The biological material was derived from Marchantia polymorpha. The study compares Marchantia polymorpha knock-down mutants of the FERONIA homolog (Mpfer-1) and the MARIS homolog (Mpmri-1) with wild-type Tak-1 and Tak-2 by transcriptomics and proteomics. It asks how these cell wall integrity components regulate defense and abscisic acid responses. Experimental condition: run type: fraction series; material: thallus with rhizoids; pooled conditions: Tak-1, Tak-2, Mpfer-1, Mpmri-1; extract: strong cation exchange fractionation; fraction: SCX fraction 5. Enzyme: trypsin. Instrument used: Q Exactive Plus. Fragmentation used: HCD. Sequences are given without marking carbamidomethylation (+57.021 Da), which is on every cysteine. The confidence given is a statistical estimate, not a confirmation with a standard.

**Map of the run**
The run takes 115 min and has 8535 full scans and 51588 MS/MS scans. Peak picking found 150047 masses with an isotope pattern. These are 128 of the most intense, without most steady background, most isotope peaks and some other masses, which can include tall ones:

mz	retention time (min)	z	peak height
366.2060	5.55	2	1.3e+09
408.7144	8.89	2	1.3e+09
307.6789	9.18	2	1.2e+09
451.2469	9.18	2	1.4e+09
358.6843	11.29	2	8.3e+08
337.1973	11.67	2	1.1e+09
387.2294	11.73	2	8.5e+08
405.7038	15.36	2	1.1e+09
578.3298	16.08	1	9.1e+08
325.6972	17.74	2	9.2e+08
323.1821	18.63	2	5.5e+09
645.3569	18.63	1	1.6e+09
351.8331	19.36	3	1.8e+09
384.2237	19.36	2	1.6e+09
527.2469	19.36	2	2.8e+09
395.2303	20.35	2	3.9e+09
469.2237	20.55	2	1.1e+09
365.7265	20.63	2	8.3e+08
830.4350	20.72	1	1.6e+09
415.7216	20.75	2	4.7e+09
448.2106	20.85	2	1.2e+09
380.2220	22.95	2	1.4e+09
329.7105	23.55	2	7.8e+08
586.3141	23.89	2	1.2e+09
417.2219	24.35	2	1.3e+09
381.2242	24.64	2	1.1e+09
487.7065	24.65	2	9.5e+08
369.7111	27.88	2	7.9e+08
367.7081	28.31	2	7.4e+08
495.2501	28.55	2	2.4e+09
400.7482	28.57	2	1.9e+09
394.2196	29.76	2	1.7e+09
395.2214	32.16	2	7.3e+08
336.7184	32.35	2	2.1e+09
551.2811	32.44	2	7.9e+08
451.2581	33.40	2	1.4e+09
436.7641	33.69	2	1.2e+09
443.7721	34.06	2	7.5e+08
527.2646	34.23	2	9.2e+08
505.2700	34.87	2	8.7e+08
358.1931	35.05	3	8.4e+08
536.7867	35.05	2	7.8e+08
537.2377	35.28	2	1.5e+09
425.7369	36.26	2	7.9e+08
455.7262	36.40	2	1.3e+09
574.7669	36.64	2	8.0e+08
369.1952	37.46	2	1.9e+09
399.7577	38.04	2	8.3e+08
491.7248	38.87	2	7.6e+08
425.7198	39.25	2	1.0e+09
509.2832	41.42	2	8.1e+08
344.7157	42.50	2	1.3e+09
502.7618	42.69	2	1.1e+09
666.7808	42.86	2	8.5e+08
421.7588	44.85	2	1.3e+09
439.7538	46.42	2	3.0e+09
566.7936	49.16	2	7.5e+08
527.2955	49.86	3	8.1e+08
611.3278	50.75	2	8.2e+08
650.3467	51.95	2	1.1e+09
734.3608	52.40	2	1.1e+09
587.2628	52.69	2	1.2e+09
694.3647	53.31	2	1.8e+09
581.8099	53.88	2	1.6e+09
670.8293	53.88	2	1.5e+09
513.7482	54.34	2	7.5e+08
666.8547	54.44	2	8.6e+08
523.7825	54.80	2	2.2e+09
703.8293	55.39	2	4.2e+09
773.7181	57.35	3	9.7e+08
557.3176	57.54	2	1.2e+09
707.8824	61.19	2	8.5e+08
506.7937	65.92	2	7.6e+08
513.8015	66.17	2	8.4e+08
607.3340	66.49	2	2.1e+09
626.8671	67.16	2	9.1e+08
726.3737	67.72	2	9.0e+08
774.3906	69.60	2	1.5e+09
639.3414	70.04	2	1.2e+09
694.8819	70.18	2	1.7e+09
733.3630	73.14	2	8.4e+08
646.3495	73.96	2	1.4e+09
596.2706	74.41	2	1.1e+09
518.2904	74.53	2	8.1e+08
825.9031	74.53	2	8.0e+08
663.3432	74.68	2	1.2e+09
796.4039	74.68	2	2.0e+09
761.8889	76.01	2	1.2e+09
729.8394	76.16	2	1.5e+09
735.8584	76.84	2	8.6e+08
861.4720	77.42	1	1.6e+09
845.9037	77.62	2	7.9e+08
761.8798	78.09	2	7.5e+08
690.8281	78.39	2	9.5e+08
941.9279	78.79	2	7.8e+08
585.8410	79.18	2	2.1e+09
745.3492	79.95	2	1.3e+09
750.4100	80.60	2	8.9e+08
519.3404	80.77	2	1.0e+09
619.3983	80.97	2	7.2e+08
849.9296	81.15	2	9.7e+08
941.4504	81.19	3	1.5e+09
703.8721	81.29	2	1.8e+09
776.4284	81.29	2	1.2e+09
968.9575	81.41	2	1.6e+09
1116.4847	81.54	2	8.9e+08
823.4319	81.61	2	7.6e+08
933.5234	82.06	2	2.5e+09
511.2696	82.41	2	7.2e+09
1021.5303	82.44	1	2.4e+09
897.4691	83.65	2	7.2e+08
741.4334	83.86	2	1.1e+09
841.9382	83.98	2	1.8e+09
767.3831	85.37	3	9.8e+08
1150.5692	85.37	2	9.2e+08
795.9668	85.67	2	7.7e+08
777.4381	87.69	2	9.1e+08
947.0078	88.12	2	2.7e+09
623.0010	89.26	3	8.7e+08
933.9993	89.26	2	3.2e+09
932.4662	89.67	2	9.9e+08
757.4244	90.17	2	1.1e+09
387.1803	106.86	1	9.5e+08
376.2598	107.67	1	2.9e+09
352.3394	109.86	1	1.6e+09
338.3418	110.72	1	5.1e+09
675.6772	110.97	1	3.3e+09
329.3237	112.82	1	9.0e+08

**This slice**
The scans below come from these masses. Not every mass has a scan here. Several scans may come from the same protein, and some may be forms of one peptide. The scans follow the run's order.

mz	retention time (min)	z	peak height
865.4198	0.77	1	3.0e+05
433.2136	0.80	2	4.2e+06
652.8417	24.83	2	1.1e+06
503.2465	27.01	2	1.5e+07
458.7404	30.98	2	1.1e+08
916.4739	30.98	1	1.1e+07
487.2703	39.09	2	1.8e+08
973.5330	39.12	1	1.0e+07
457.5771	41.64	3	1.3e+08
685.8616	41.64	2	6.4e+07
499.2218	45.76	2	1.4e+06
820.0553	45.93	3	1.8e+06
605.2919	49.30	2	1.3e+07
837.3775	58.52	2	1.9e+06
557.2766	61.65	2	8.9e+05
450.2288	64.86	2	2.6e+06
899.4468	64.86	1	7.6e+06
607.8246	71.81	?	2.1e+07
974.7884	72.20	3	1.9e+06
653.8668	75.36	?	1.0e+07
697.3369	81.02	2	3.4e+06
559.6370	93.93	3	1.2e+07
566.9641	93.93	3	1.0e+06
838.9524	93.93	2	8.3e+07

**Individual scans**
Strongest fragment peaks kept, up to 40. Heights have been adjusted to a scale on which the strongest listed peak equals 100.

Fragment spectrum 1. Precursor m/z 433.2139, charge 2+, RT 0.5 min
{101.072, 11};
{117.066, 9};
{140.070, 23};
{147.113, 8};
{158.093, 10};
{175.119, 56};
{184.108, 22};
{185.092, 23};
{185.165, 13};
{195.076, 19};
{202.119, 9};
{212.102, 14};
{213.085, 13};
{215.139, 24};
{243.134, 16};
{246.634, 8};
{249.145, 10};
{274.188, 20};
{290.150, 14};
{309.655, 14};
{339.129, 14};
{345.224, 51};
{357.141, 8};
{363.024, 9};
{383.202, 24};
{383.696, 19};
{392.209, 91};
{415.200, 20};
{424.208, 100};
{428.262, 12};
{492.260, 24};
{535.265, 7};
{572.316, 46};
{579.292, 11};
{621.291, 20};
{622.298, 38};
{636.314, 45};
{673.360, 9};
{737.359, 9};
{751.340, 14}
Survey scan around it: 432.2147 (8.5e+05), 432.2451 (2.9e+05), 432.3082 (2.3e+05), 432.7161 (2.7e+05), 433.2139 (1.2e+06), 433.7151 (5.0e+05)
Peak assignments:
* 175.119 = y1 +R
* 274.188 = y2 +V
* 345.224 = y3 +A
* 492.260 = y4 +M[+15.9949]
* 246.634 = y4^2+
* 579.292 = y5 +S
* 290.150 = y5^2+
* 636.314 = y6 +G
* 737.359 = y7 +T
* 158.093 = y1-17
* 428.262 = y4-64
* 572.316 = y6-64
* 309.655 = y6-18^2+
* 673.360 = y7-64
* 212.102 = b2-18
* 213.085 = b2-17
* 357.141 = b4-17
* 101.072 = a1
* 202.119 = a2
* 424.208 = parent-18^2+
Possible sequences:
1. QTGSM[+15.9949]AVR (99%)
From: V-type proton ATPase subunit C (AXG93_523s1180, A0A176VX99)

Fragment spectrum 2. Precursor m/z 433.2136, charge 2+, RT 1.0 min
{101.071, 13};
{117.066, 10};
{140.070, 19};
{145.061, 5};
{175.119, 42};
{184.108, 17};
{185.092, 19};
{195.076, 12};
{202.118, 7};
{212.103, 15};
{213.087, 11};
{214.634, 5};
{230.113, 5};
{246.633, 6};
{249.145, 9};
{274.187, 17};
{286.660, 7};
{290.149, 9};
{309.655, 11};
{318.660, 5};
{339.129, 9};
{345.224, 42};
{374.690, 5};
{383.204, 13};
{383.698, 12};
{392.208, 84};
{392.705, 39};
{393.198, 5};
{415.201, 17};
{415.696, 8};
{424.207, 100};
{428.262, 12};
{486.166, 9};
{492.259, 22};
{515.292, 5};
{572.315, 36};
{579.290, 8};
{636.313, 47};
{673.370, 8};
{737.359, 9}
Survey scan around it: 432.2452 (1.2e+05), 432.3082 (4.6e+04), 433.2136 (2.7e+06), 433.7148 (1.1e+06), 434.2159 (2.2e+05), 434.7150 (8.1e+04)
Same precursor as scan 1. Shared peaks include scan 1's y2, y3, y4, y4^2+, y5, y5^2+, y6 and y7.
Peak assignments:
* 175.119 = y1 +R
* 274.187 = y2 +V
* 345.224 = y3 +A
* 492.259 = y4 +M[+15.9949]
* 246.633 = y4^2+
* 579.290 = y5 +S
* 290.149 = y5^2+
* 636.313 = y6 +G
* 318.660 = y6^2+
* 737.359 = y7 +T
* 230.113 = b2 +QT
* 428.262 = y4-64
* 214.634 = y4-64^2+
* 515.292 = y5-64
* 572.315 = y6-64
* 286.660 = y6-64^2+
* 309.655 = y6-18^2+
* 212.103 = b2-18
* 213.087 = b2-17
* 101.071 = a1
* 202.118 = a2
* 424.207 = parent-18^2+
* 117.066 = internal GS-28
* 145.061 = internal GS
Possible sequences:
1. QTGSM[+15.9949]AVR (99%)
From: V-type proton ATPase subunit C (AXG93_523s1180, A0A176VX99)

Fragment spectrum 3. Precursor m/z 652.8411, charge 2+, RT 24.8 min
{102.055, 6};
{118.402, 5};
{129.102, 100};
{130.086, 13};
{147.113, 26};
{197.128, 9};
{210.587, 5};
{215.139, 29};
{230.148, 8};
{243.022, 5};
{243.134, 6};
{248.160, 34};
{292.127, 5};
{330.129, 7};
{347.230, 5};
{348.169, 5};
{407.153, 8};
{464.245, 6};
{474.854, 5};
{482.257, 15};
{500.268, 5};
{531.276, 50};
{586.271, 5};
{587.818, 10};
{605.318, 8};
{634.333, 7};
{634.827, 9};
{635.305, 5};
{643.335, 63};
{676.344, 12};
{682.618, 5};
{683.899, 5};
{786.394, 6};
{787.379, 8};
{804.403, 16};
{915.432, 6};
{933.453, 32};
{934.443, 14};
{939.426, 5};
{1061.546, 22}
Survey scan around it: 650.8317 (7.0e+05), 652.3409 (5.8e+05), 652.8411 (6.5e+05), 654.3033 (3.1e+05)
Peak assignments:
* 147.113 = y1 +K
* 248.160 = y2 +T
* 347.230 = y3 +V
* 605.318 = y5 +EE
* 676.344 = y6 +A
* 804.403 = y7 +Q
* 933.453 = y8 +E
* 1061.546 = y9 +K
* 531.276 = y9^2+
* 587.818 = y10^2+ +I
* 243.134 = b2 +EI
* 500.268 = b4 +KE
* 129.102 = y1-18
* 130.086 = y1-17
* 230.148 = y2-18
* 786.394 = y7-18
* 787.379 = y7-17
* 915.432 = y8-18
* 482.257 = b4-18
* 939.426 = b8-18
* 102.055 = a1
* 215.139 = a2
* 643.335 = parent-18^2+
* 330.129 = internal AEE
Possible sequences:
1. EIKEQAEEVTK picked at isotope +1 (99%)
From: Nuclear speckle splicing regulatory protein 1 N-terminal domain-containing protein (AXG93_4620s1180, A0A176VWW6)

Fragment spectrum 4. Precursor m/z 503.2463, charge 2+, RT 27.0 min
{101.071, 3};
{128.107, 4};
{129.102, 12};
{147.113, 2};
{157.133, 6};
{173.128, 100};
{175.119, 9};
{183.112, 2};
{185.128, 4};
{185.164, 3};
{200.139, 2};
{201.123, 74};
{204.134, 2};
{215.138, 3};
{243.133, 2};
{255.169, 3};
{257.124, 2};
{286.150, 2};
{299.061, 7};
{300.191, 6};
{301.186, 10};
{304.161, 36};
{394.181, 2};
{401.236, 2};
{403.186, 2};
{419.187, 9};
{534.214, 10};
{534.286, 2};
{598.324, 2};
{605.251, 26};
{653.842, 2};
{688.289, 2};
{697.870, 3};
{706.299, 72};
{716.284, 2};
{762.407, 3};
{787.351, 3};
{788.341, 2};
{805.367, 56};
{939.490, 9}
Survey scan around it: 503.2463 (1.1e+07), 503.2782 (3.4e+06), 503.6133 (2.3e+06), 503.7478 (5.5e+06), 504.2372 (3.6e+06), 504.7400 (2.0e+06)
Peak assignments:
* 175.119 = y1 +R
* 304.161 = y2 +E
* 419.187 = y3 +D
* 534.214 = y4 +D
* 605.251 = y5 +A
* 706.299 = y6 +T
* 805.367 = y7 +V
* 403.186 = y7^2+
* 201.123 = b2 +SL
* 300.191 = b3 +V
* 401.236 = b4 +T
* 286.150 = y2-18
* 688.289 = y6-18
* 787.351 = y7-18
* 788.341 = y7-17
* 394.181 = y7-18^2+
* 183.112 = b2-18
* 173.128 = a2
Possible sequences:
1. SLVTADDER (99%)
From: Armadillo repeat-containing domain-containing protein (AXG93_154s2120, A0A176VLV8)

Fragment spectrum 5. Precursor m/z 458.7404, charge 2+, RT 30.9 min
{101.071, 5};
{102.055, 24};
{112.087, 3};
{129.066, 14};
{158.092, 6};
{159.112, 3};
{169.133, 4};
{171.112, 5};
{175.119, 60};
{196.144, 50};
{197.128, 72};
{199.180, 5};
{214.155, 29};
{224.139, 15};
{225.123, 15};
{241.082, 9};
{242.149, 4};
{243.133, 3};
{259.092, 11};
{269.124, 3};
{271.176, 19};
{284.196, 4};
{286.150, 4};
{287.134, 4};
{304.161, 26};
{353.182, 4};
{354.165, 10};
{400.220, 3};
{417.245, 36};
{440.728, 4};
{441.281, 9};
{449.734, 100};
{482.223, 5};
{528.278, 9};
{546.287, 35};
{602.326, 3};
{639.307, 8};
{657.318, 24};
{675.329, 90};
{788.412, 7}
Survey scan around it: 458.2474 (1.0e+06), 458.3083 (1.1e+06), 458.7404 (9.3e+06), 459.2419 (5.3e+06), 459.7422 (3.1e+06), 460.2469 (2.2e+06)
Peak assignments:
* 175.119 = y1 +R
* 304.161 = y2 +E
* 417.245 = y3 +L
* 546.287 = y4 +E
* 675.329 = y5 +E
* 788.412 = y6 +I
* 242.149 = b2 +QI
* 158.092 = y1-17
* 286.150 = y2-18
* 287.134 = y2-17
* 400.220 = y3-17
* 528.278 = y4-18
* 657.318 = y5-18
* 224.139 = b2-18
* 225.123 = b2-17
* 353.182 = b3-18
* 354.165 = b3-17
* 482.223 = b4-18
* 101.071 = a1
* 214.155 = a2
* 449.734 = parent-18^2+
* 241.082 = internal EE-18
* 243.133 = internal IE
* 259.092 = internal EE
* 102.055 = E immonium
* 112.087 = R-17 immonium
Possible sequences:
1. QIEELER (99%)
From: V-type proton ATPase subunit C (AXG93_523s1180, A0A176VX99)

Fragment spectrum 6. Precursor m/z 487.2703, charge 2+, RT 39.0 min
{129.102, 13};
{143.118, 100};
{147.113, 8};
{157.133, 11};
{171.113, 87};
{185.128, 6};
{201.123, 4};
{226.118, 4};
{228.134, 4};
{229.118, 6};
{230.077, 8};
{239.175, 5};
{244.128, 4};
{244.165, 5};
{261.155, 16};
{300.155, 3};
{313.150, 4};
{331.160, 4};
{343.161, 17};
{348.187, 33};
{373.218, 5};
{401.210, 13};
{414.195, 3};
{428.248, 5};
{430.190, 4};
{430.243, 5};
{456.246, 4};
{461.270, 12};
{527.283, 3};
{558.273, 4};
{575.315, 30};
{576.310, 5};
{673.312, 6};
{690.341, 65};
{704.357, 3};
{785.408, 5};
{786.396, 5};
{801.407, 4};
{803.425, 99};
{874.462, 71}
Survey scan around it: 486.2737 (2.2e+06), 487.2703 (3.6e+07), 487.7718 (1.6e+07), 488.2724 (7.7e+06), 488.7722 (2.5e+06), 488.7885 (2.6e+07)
Peak assignments:
* 147.113 = y1 +K
* 261.155 = y2 +N
* 348.187 = y3 +S
* 461.270 = y4 +L
* 575.315 = y5 +N
* 690.341 = y6 +D
* 803.425 = y7 +L
* 874.462 = y8 +A
* 171.113 = b2 +VA
* 129.102 = y1-18
* 244.128 = y2-17
* 331.160 = y3-17
* 673.312 = y6-17
* 785.408 = y7-18
* 786.396 = y7-17
* 143.118 = a2
* 157.133 = internal AL-28
* 185.128 = internal AL
* 201.123 = internal LS
* 228.134 = internal NL
* 229.118 = internal LD
* 230.077 = internal DN
* 300.155 = internal ALD
* 343.161 = internal LDN
* 414.195 = internal ALDN
* 430.190 = internal DNLS
* 456.246 = internal LDNL
Possible sequences:
1. VALDNLSNK (99%)
From: V-type proton ATPase subunit C (AXG93_523s1180, A0A176VX99)

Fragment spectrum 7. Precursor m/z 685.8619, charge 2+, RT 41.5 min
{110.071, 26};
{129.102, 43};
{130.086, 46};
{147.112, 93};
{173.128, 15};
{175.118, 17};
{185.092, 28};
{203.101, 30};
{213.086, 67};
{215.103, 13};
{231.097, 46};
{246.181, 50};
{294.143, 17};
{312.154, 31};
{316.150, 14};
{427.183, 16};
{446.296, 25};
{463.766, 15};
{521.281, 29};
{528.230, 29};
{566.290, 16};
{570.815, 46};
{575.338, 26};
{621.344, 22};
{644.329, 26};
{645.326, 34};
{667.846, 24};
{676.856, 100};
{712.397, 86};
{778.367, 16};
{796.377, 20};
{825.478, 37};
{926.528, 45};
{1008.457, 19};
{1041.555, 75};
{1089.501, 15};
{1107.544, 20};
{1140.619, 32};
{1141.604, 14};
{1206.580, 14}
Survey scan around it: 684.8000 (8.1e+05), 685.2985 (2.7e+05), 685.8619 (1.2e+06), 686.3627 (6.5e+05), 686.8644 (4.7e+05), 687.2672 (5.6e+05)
Peak assignments:
* 147.112 = y1 +K
* 246.181 = y2 +V
* 446.296 = y4 +TV
* 575.338 = y5 +E
* 712.397 = y6 +H
* 825.478 = y7 +I
* 926.528 = y8 +T
* 463.766 = y8^2+
* 1041.555 = y9 +D
* 521.281 = y9^2+
* 1140.619 = y10 +V
* 570.815 = y10^2+
* 621.344 = y11^2+ +T
* 231.097 = b2 +ET
* 796.377 = b7
* 129.102 = y1-18
* 130.086 = y1-17
* 213.086 = b2-18
* 312.154 = b3-18
* 427.183 = b4-18
* 528.230 = b5-18
* 778.367 = b7-18
* 1008.457 = b9-18
* 203.101 = a2
* 676.856 = parent-18^2+
* 215.103 = internal VD
* 316.150 = internal TVD
* 110.071 = H immonium
Possible sequences:
1. ETVDTIHETVVK (99%)
From: V-type proton ATPase subunit C (AXG93_523s1180, A0A176VX99)

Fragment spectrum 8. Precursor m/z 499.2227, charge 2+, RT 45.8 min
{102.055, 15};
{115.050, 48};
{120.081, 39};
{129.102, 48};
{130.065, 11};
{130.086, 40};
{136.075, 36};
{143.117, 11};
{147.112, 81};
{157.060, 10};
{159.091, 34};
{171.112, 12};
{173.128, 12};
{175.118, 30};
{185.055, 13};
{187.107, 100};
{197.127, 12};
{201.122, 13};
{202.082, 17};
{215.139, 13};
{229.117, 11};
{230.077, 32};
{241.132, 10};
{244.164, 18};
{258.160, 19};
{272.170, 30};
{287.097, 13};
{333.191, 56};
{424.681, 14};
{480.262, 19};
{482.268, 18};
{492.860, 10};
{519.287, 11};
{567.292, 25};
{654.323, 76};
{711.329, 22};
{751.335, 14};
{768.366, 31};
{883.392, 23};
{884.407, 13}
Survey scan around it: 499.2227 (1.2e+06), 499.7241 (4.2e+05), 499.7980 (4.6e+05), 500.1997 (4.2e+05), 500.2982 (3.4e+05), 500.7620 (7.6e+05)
Peak assignments:
* 147.112 = y1 +K
* 333.191 = y2 +W
* 480.262 = y3 +F
* 567.292 = y4 +S
* 654.323 = y5 +S
* 768.366 = y6 +N
* 883.392 = y7 +N[+0.9840]
* 115.050 = b2 +GG
* 230.077 = b3 +N[+0.9840]
* 129.102 = y1-18
* 130.086 = y1-17
* 751.335 = y6-17
* 202.082 = a3
* 287.097 = internal GN[+0.9840]N
* 120.081 = F immonium
* 159.091 = W immonium
Possible sequences:
1. GGN[+0.9840]NSSFWK (99%)
From: V-type proton ATPase subunit C (AXG93_523s1180, A0A176VX99)

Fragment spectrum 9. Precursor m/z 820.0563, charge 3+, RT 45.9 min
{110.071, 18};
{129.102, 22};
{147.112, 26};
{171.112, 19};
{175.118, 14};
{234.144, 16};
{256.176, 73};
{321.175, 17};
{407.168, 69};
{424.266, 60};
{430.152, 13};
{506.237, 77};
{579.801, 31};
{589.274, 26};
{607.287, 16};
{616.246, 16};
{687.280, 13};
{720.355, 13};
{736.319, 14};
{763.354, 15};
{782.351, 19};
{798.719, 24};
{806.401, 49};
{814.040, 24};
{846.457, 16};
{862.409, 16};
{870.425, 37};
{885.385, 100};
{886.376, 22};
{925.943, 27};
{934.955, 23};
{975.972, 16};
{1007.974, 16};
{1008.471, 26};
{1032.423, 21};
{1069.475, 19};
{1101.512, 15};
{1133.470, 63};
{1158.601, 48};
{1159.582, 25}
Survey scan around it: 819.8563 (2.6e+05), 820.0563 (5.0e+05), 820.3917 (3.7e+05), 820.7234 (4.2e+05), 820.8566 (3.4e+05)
Peak assignments:
* 147.112 = y1 +K
* 234.144 = y2 +S
* 321.175 = y3 +S
* 846.457 = y8
* 1158.601 = y11 +PNT
* 579.801 = y11^2+
* 720.355 = y14^2+ +SGH
* 806.401 = y16^2+ +TA
* 870.425 = y17^2+ +Q
* 1007.974 = y19^2+ +M[+15.9949]Q
* 763.354 = y22^3+ +SGE
* 171.112 = b2 +IG
* 1069.475 = b21^2+
* 129.102 = y1-18
* 925.943 = y18-17^2+
* 975.972 = y19-64^2+
* 798.719 = parent-64^3+
* 814.040 = parent-18^3+
* 110.071 = H immonium
* 1008.471 = y19^2+ 13C
Possible sequences:
1. IGSGEM[+15.9949]QQTASGHPNTPDVTLSSK (90%)
From: Mediator complex subunit 15 KIX domain-containing protein (AXG93_1976s1060, A0A176VEU0)

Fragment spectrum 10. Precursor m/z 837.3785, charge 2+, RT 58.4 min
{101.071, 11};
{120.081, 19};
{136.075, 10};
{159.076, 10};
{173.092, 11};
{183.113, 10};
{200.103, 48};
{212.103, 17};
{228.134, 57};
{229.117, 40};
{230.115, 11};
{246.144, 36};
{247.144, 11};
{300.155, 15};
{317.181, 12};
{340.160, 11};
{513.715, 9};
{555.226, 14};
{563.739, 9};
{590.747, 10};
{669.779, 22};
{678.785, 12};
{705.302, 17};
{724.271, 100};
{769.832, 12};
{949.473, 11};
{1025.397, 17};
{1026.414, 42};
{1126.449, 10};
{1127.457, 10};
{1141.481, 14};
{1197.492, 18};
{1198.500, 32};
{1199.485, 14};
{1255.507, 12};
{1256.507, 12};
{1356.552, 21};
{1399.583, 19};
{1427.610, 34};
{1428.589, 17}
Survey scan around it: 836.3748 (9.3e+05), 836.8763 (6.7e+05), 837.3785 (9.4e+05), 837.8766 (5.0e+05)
Peak assignments: none made
Possible sequences: unknown

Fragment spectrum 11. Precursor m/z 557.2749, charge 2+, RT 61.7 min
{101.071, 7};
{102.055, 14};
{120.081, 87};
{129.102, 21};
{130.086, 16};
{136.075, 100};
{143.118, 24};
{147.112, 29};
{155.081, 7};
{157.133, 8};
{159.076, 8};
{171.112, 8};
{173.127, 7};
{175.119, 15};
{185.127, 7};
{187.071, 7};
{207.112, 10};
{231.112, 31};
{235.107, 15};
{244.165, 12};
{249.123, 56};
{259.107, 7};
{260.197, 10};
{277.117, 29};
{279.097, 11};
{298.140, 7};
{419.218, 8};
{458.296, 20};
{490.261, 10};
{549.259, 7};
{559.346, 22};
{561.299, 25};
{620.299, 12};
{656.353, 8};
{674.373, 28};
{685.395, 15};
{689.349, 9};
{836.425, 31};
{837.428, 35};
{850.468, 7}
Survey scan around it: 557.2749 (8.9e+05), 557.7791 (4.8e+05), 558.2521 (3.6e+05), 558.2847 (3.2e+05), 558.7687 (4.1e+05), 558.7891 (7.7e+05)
Peak assignments:
* 147.112 = y1 +K
* 260.197 = y2 +L
* 458.296 = y4 +PT
* 559.346 = y5 +T
* 674.373 = y6 +D
* 837.428 = y7 +Y
* 419.218 = y7^2+
* 277.117 = b2 +EF
* 129.102 = y1-18
* 130.086 = y1-17
* 656.353 = y6-18
* 259.107 = b2-18
* 102.055 = a1
* 249.123 = a2
* 279.097 = internal YD
* 120.081 = F immonium
* 136.075 = Y immonium
Possible sequences:
1. EFYDTPTLK (95%)
From: Uncharacterized protein (AXG93_3719s1170, A0A176VM53)

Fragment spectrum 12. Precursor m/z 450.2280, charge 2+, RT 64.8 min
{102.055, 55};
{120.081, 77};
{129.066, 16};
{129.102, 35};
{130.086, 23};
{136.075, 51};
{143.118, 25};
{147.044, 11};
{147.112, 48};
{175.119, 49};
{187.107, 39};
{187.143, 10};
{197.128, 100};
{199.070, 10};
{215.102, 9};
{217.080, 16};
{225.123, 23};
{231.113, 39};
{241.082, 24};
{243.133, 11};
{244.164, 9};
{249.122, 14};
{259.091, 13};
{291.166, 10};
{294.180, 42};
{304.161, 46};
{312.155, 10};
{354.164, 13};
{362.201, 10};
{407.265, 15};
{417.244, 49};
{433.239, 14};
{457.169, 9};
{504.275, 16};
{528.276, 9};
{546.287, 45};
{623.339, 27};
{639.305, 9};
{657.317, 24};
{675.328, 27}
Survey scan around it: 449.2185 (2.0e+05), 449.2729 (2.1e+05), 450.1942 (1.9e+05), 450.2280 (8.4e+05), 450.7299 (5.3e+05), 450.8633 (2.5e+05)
Relative to scan 5, this peptide measures about 17.02 Da lighter. The peaks in common include that scan's y1, y2, y3, y4 and y5. Shifted by that mass: scan 5's b2 to 225.123.
Peak assignments:
* 175.119 = y1 +R
* 304.161 = y2 +E
* 417.244 = y3 +L
* 546.287 = y4 +E
* 675.328 = y5 +E
* 225.123 = b2 +[-17.0265]-QI
* 354.164 = b3 +E
* 528.276 = y4-18
* 657.317 = y5-18
* 197.128 = a2
* 102.055 = E immonium
Possible sequences:
1. [-17.0265]-QIEELER (99%)
From: V-type proton ATPase subunit C (AXG93_523s1180, A0A176VX99)
Further peaks fit a co-eluting peptide: VTELEASLAAAGSK, charge 3, m/z 449.58; its peaks: y1 147.112, y3 291.166, y4 362.201, y5 433.239, y6 504.275

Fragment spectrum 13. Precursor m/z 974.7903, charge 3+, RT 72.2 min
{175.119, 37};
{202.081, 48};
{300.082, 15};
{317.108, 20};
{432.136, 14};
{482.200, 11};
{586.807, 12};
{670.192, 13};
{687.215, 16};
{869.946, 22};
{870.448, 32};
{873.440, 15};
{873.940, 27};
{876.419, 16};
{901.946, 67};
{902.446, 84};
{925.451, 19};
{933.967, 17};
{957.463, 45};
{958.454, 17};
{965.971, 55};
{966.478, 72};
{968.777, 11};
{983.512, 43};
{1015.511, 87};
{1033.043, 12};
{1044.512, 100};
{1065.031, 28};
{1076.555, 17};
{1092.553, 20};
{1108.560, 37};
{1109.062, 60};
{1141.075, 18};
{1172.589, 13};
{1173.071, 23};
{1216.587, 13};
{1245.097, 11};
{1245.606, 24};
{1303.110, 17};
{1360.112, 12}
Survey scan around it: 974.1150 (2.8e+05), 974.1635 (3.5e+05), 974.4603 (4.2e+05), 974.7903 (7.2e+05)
Peak assignments:
* 175.119 = y1 +R
* 876.419 = y8
* 1044.512 = y10 +PA
* 1172.589 = y11 +K
* 586.807 = y11^2+
* 873.440 = y17^2+
* 901.946 = y18^2+ +G
* 965.971 = y19^2+ +Q
* 1015.511 = y20^2+ +V
* 1065.031 = y21^2+ +V
* 1108.560 = y22^2+ +S
* 1173.071 = y23^2+ +E
* 1216.587 = y24^2+ +S
* 1245.097 = y25^2+ +G
* 1360.112 = y27^2+ +DD
* 202.081 = b2 +SN
* 317.108 = b3 +D
* 432.136 = b4 +D
* 869.946 = y18-64^2+
* 957.463 = y19-17^2+
* 983.512 = y20-64^2+
* 1033.043 = y21-64^2+
* 1076.555 = y22-64^2+
* 1141.075 = y23-64^2+
* 300.082 = b3-17
* 687.215 = b7-18
* 870.448 = y18-64^2+ 13C
* 873.940 = y17^2+ 13C
* 902.446 = y18^2+ 13C
* 966.478 = y19^2+ 13C
* 1109.062 = y22^2+ 13C
* 1245.606 = y25^2+ 13C
Possible sequences:
1. SNDDGSESVVQGGGAQLM[+15.9949]KPAGGVEEMVR picked at isotope +2 (99%)
From: Nuclear speckle splicing regulatory protein 1 N-terminal domain-containing protein (AXG93_4620s1180, A0A176VWW6)

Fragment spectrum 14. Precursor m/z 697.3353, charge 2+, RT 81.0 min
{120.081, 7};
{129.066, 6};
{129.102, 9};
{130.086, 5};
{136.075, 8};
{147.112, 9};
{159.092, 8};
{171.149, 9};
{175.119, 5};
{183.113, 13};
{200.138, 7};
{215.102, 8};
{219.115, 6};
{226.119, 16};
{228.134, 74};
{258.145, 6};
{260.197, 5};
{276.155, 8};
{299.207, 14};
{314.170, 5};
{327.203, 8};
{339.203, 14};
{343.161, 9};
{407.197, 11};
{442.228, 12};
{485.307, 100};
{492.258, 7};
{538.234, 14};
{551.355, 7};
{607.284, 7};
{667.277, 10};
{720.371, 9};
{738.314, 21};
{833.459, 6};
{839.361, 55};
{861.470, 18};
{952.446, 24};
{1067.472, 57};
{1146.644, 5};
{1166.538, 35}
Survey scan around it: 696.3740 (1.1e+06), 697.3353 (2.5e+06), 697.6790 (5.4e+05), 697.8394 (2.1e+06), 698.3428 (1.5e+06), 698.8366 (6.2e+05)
Peak assignments:
* 147.112 = y1 +K
* 276.155 = y2 +E
* 407.197 = y3 +M
* 538.234 = y4 +M
* 667.277 = y5 +E
* 738.314 = y6 +A
* 839.361 = y7 +T
* 952.446 = y8 +I
* 1067.472 = y9 +D
* 1166.538 = y10 +V
* 129.066 = b2 +AG
* 228.134 = b3 +V
* 327.203 = b4 +V
* 442.228 = b5 +D
* 129.102 = y1-18
* 130.086 = y1-17
* 258.145 = y2-18
* 200.138 = a3
* 299.207 = a4
* 215.102 = internal VD
* 314.170 = internal VVD
Possible sequences:
1. AGVVDITAEMMEK (90%)
From: Armadillo repeat-containing domain-containing protein (AXG93_154s2120, A0A176VLV8)

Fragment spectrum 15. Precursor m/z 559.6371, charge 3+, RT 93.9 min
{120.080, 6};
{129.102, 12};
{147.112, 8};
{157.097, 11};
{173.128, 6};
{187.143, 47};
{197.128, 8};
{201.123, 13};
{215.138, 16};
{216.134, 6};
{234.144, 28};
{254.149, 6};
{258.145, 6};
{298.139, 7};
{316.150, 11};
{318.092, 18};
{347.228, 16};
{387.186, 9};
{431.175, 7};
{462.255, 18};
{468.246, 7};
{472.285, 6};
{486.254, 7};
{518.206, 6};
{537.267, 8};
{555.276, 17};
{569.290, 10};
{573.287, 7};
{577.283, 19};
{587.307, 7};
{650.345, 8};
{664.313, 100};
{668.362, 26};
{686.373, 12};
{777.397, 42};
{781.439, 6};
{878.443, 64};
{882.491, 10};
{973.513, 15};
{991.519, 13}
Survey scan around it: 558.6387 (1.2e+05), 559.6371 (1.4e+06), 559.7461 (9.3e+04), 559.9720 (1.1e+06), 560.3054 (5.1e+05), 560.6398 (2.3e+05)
Peak assignments:
* 147.112 = y1 +K
* 234.144 = y2 +S
* 347.228 = y3 +L
* 462.255 = y4 +D
* 577.283 = y5 +D
* 664.313 = y6 +S
* 777.397 = y7 +L
* 878.443 = y8 +T
* 991.519 = y9 +L
* 157.097 = b2 +VG
* 258.145 = b3 +T
* 486.254 = b5 +LD
* 573.287 = b6 +S
* 686.373 = b7 +L
* 216.134 = y2-18
* 973.513 = y9-18
* 468.246 = b5-18
* 555.276 = b6-18
* 668.362 = b7-18
* 781.439 = b8-18
* 882.491 = b9-18
* 129.102 = a2
* 173.128 = internal SL-28
* 187.143 = internal TL-28
* 197.128 = internal TL-18
* 201.123 = internal SL
* 215.138 = internal TL
* 298.139 = internal LDS-18
* 316.150 = internal LDS
* 318.092 = internal SDD
* 387.186 = internal GTLD
* 431.175 = internal LSDD
Possible sequences:
1. VGTLDSLLTLSDDLSK (99%)
From: V-type proton ATPase subunit C (AXG93_523s1180, A0A176VX99)

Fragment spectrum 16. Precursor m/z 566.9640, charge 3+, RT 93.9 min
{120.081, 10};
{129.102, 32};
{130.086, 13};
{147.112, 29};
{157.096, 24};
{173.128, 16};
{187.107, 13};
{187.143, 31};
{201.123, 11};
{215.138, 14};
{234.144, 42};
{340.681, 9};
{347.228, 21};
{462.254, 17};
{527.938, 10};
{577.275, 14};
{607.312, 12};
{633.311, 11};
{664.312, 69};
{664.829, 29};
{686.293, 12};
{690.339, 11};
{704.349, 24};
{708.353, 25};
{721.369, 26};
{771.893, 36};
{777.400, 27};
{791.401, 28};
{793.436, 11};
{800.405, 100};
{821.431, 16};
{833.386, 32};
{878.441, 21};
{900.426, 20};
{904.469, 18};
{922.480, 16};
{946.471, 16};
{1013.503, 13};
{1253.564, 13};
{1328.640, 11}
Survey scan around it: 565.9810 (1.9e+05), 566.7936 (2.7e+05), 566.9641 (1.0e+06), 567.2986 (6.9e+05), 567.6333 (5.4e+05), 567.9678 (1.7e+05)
Peak assignments: none made
Possible sequences: unknown

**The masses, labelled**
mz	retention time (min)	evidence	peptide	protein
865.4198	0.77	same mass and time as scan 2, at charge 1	QTGSM[+15.9949]AVR	V-type proton ATPase subunit C (A0A176VX99)
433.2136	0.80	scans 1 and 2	QTGSM[+15.9949]AVR	V-type proton ATPase subunit C (A0A176VX99)
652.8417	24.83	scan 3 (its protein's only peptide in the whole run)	EIKEQAEEVTK picked at isotope +1	Nuclear speckle splicing regulatory protein 1 N-terminal domain-containing protein (A0A176VWW6) (rests on one peptide)
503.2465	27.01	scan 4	SLVTADDER	Armadillo repeat-containing domain-containing protein (A0A176VLV8)
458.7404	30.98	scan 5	QIEELER	V-type proton ATPase subunit C (A0A176VX99)
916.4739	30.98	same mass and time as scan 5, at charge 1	QIEELER	V-type proton ATPase subunit C (A0A176VX99)
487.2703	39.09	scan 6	VALDNLSNK	V-type proton ATPase subunit C (A0A176VX99)
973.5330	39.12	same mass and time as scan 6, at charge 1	VALDNLSNK	V-type proton ATPase subunit C (A0A176VX99)
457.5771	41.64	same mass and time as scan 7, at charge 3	ETVDTIHETVVK	V-type proton ATPase subunit C (A0A176VX99)
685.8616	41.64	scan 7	ETVDTIHETVVK	V-type proton ATPase subunit C (A0A176VX99)
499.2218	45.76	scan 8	GGN[+0.9840]NSSFWK	V-type proton ATPase subunit C (A0A176VX99)
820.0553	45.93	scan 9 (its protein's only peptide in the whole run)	IGSGEM[+15.9949]QQTASGHPNTPDVTLSSK	Mediator complex subunit 15 KIX domain-containing protein (A0A176VEU0) (rests on one peptide)
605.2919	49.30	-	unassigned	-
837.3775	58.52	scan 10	unassigned	-
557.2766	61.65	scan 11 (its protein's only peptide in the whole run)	EFYDTPTLK	Uncharacterized protein (A0A176VM53) (rests on one peptide)
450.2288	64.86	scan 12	[-17.0265]-QIEELER	V-type proton ATPase subunit C (A0A176VX99)
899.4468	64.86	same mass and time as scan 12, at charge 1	[-17.0265]-QIEELER	V-type proton ATPase subunit C (A0A176VX99)
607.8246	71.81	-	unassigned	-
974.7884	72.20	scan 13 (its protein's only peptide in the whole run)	SNDDGSESVVQGGGAQLM[+15.9949]KPAGGVEEMVR picked at isotope +2	Nuclear speckle splicing regulatory protein 1 N-terminal domain-containing protein (A0A176VWW6) (rests on one peptide)
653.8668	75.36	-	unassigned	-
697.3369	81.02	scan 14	AGVVDITAEMMEK	Armadillo repeat-containing domain-containing protein (A0A176VLV8)
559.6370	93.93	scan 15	VGTLDSLLTLSDDLSK	V-type proton ATPase subunit C (A0A176VX99)
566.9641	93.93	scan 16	unassigned	-
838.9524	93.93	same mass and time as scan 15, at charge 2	VGTLDSLLTLSDDLSK	V-type proton ATPase subunit C (A0A176VX99)

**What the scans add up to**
- Scans 1, 2, 5, 6, 7, 8, 12 and 15: 6 peptides of V-type proton ATPase subunit C (AXG93_523s1180, A0A176VX99). These scans cover residues 46-61, 76-82, 120-131, 157-164 and 332-349 of its 446 residues.
- Scans 3 and 13: 2 peptides of Nuclear speckle splicing regulatory protein 1 N-terminal domain-containing protein (AXG93_4620s1180, A0A176VWW6). These scans cover residues 170-180 and 260-288 of its 345 residues.
- Scans 4 and 14: 2 peptides of Armadillo repeat-containing domain-containing protein (AXG93_154s2120, A0A176VLV8). These scans cover residues 254-262 and 410-422 of its 488 residues.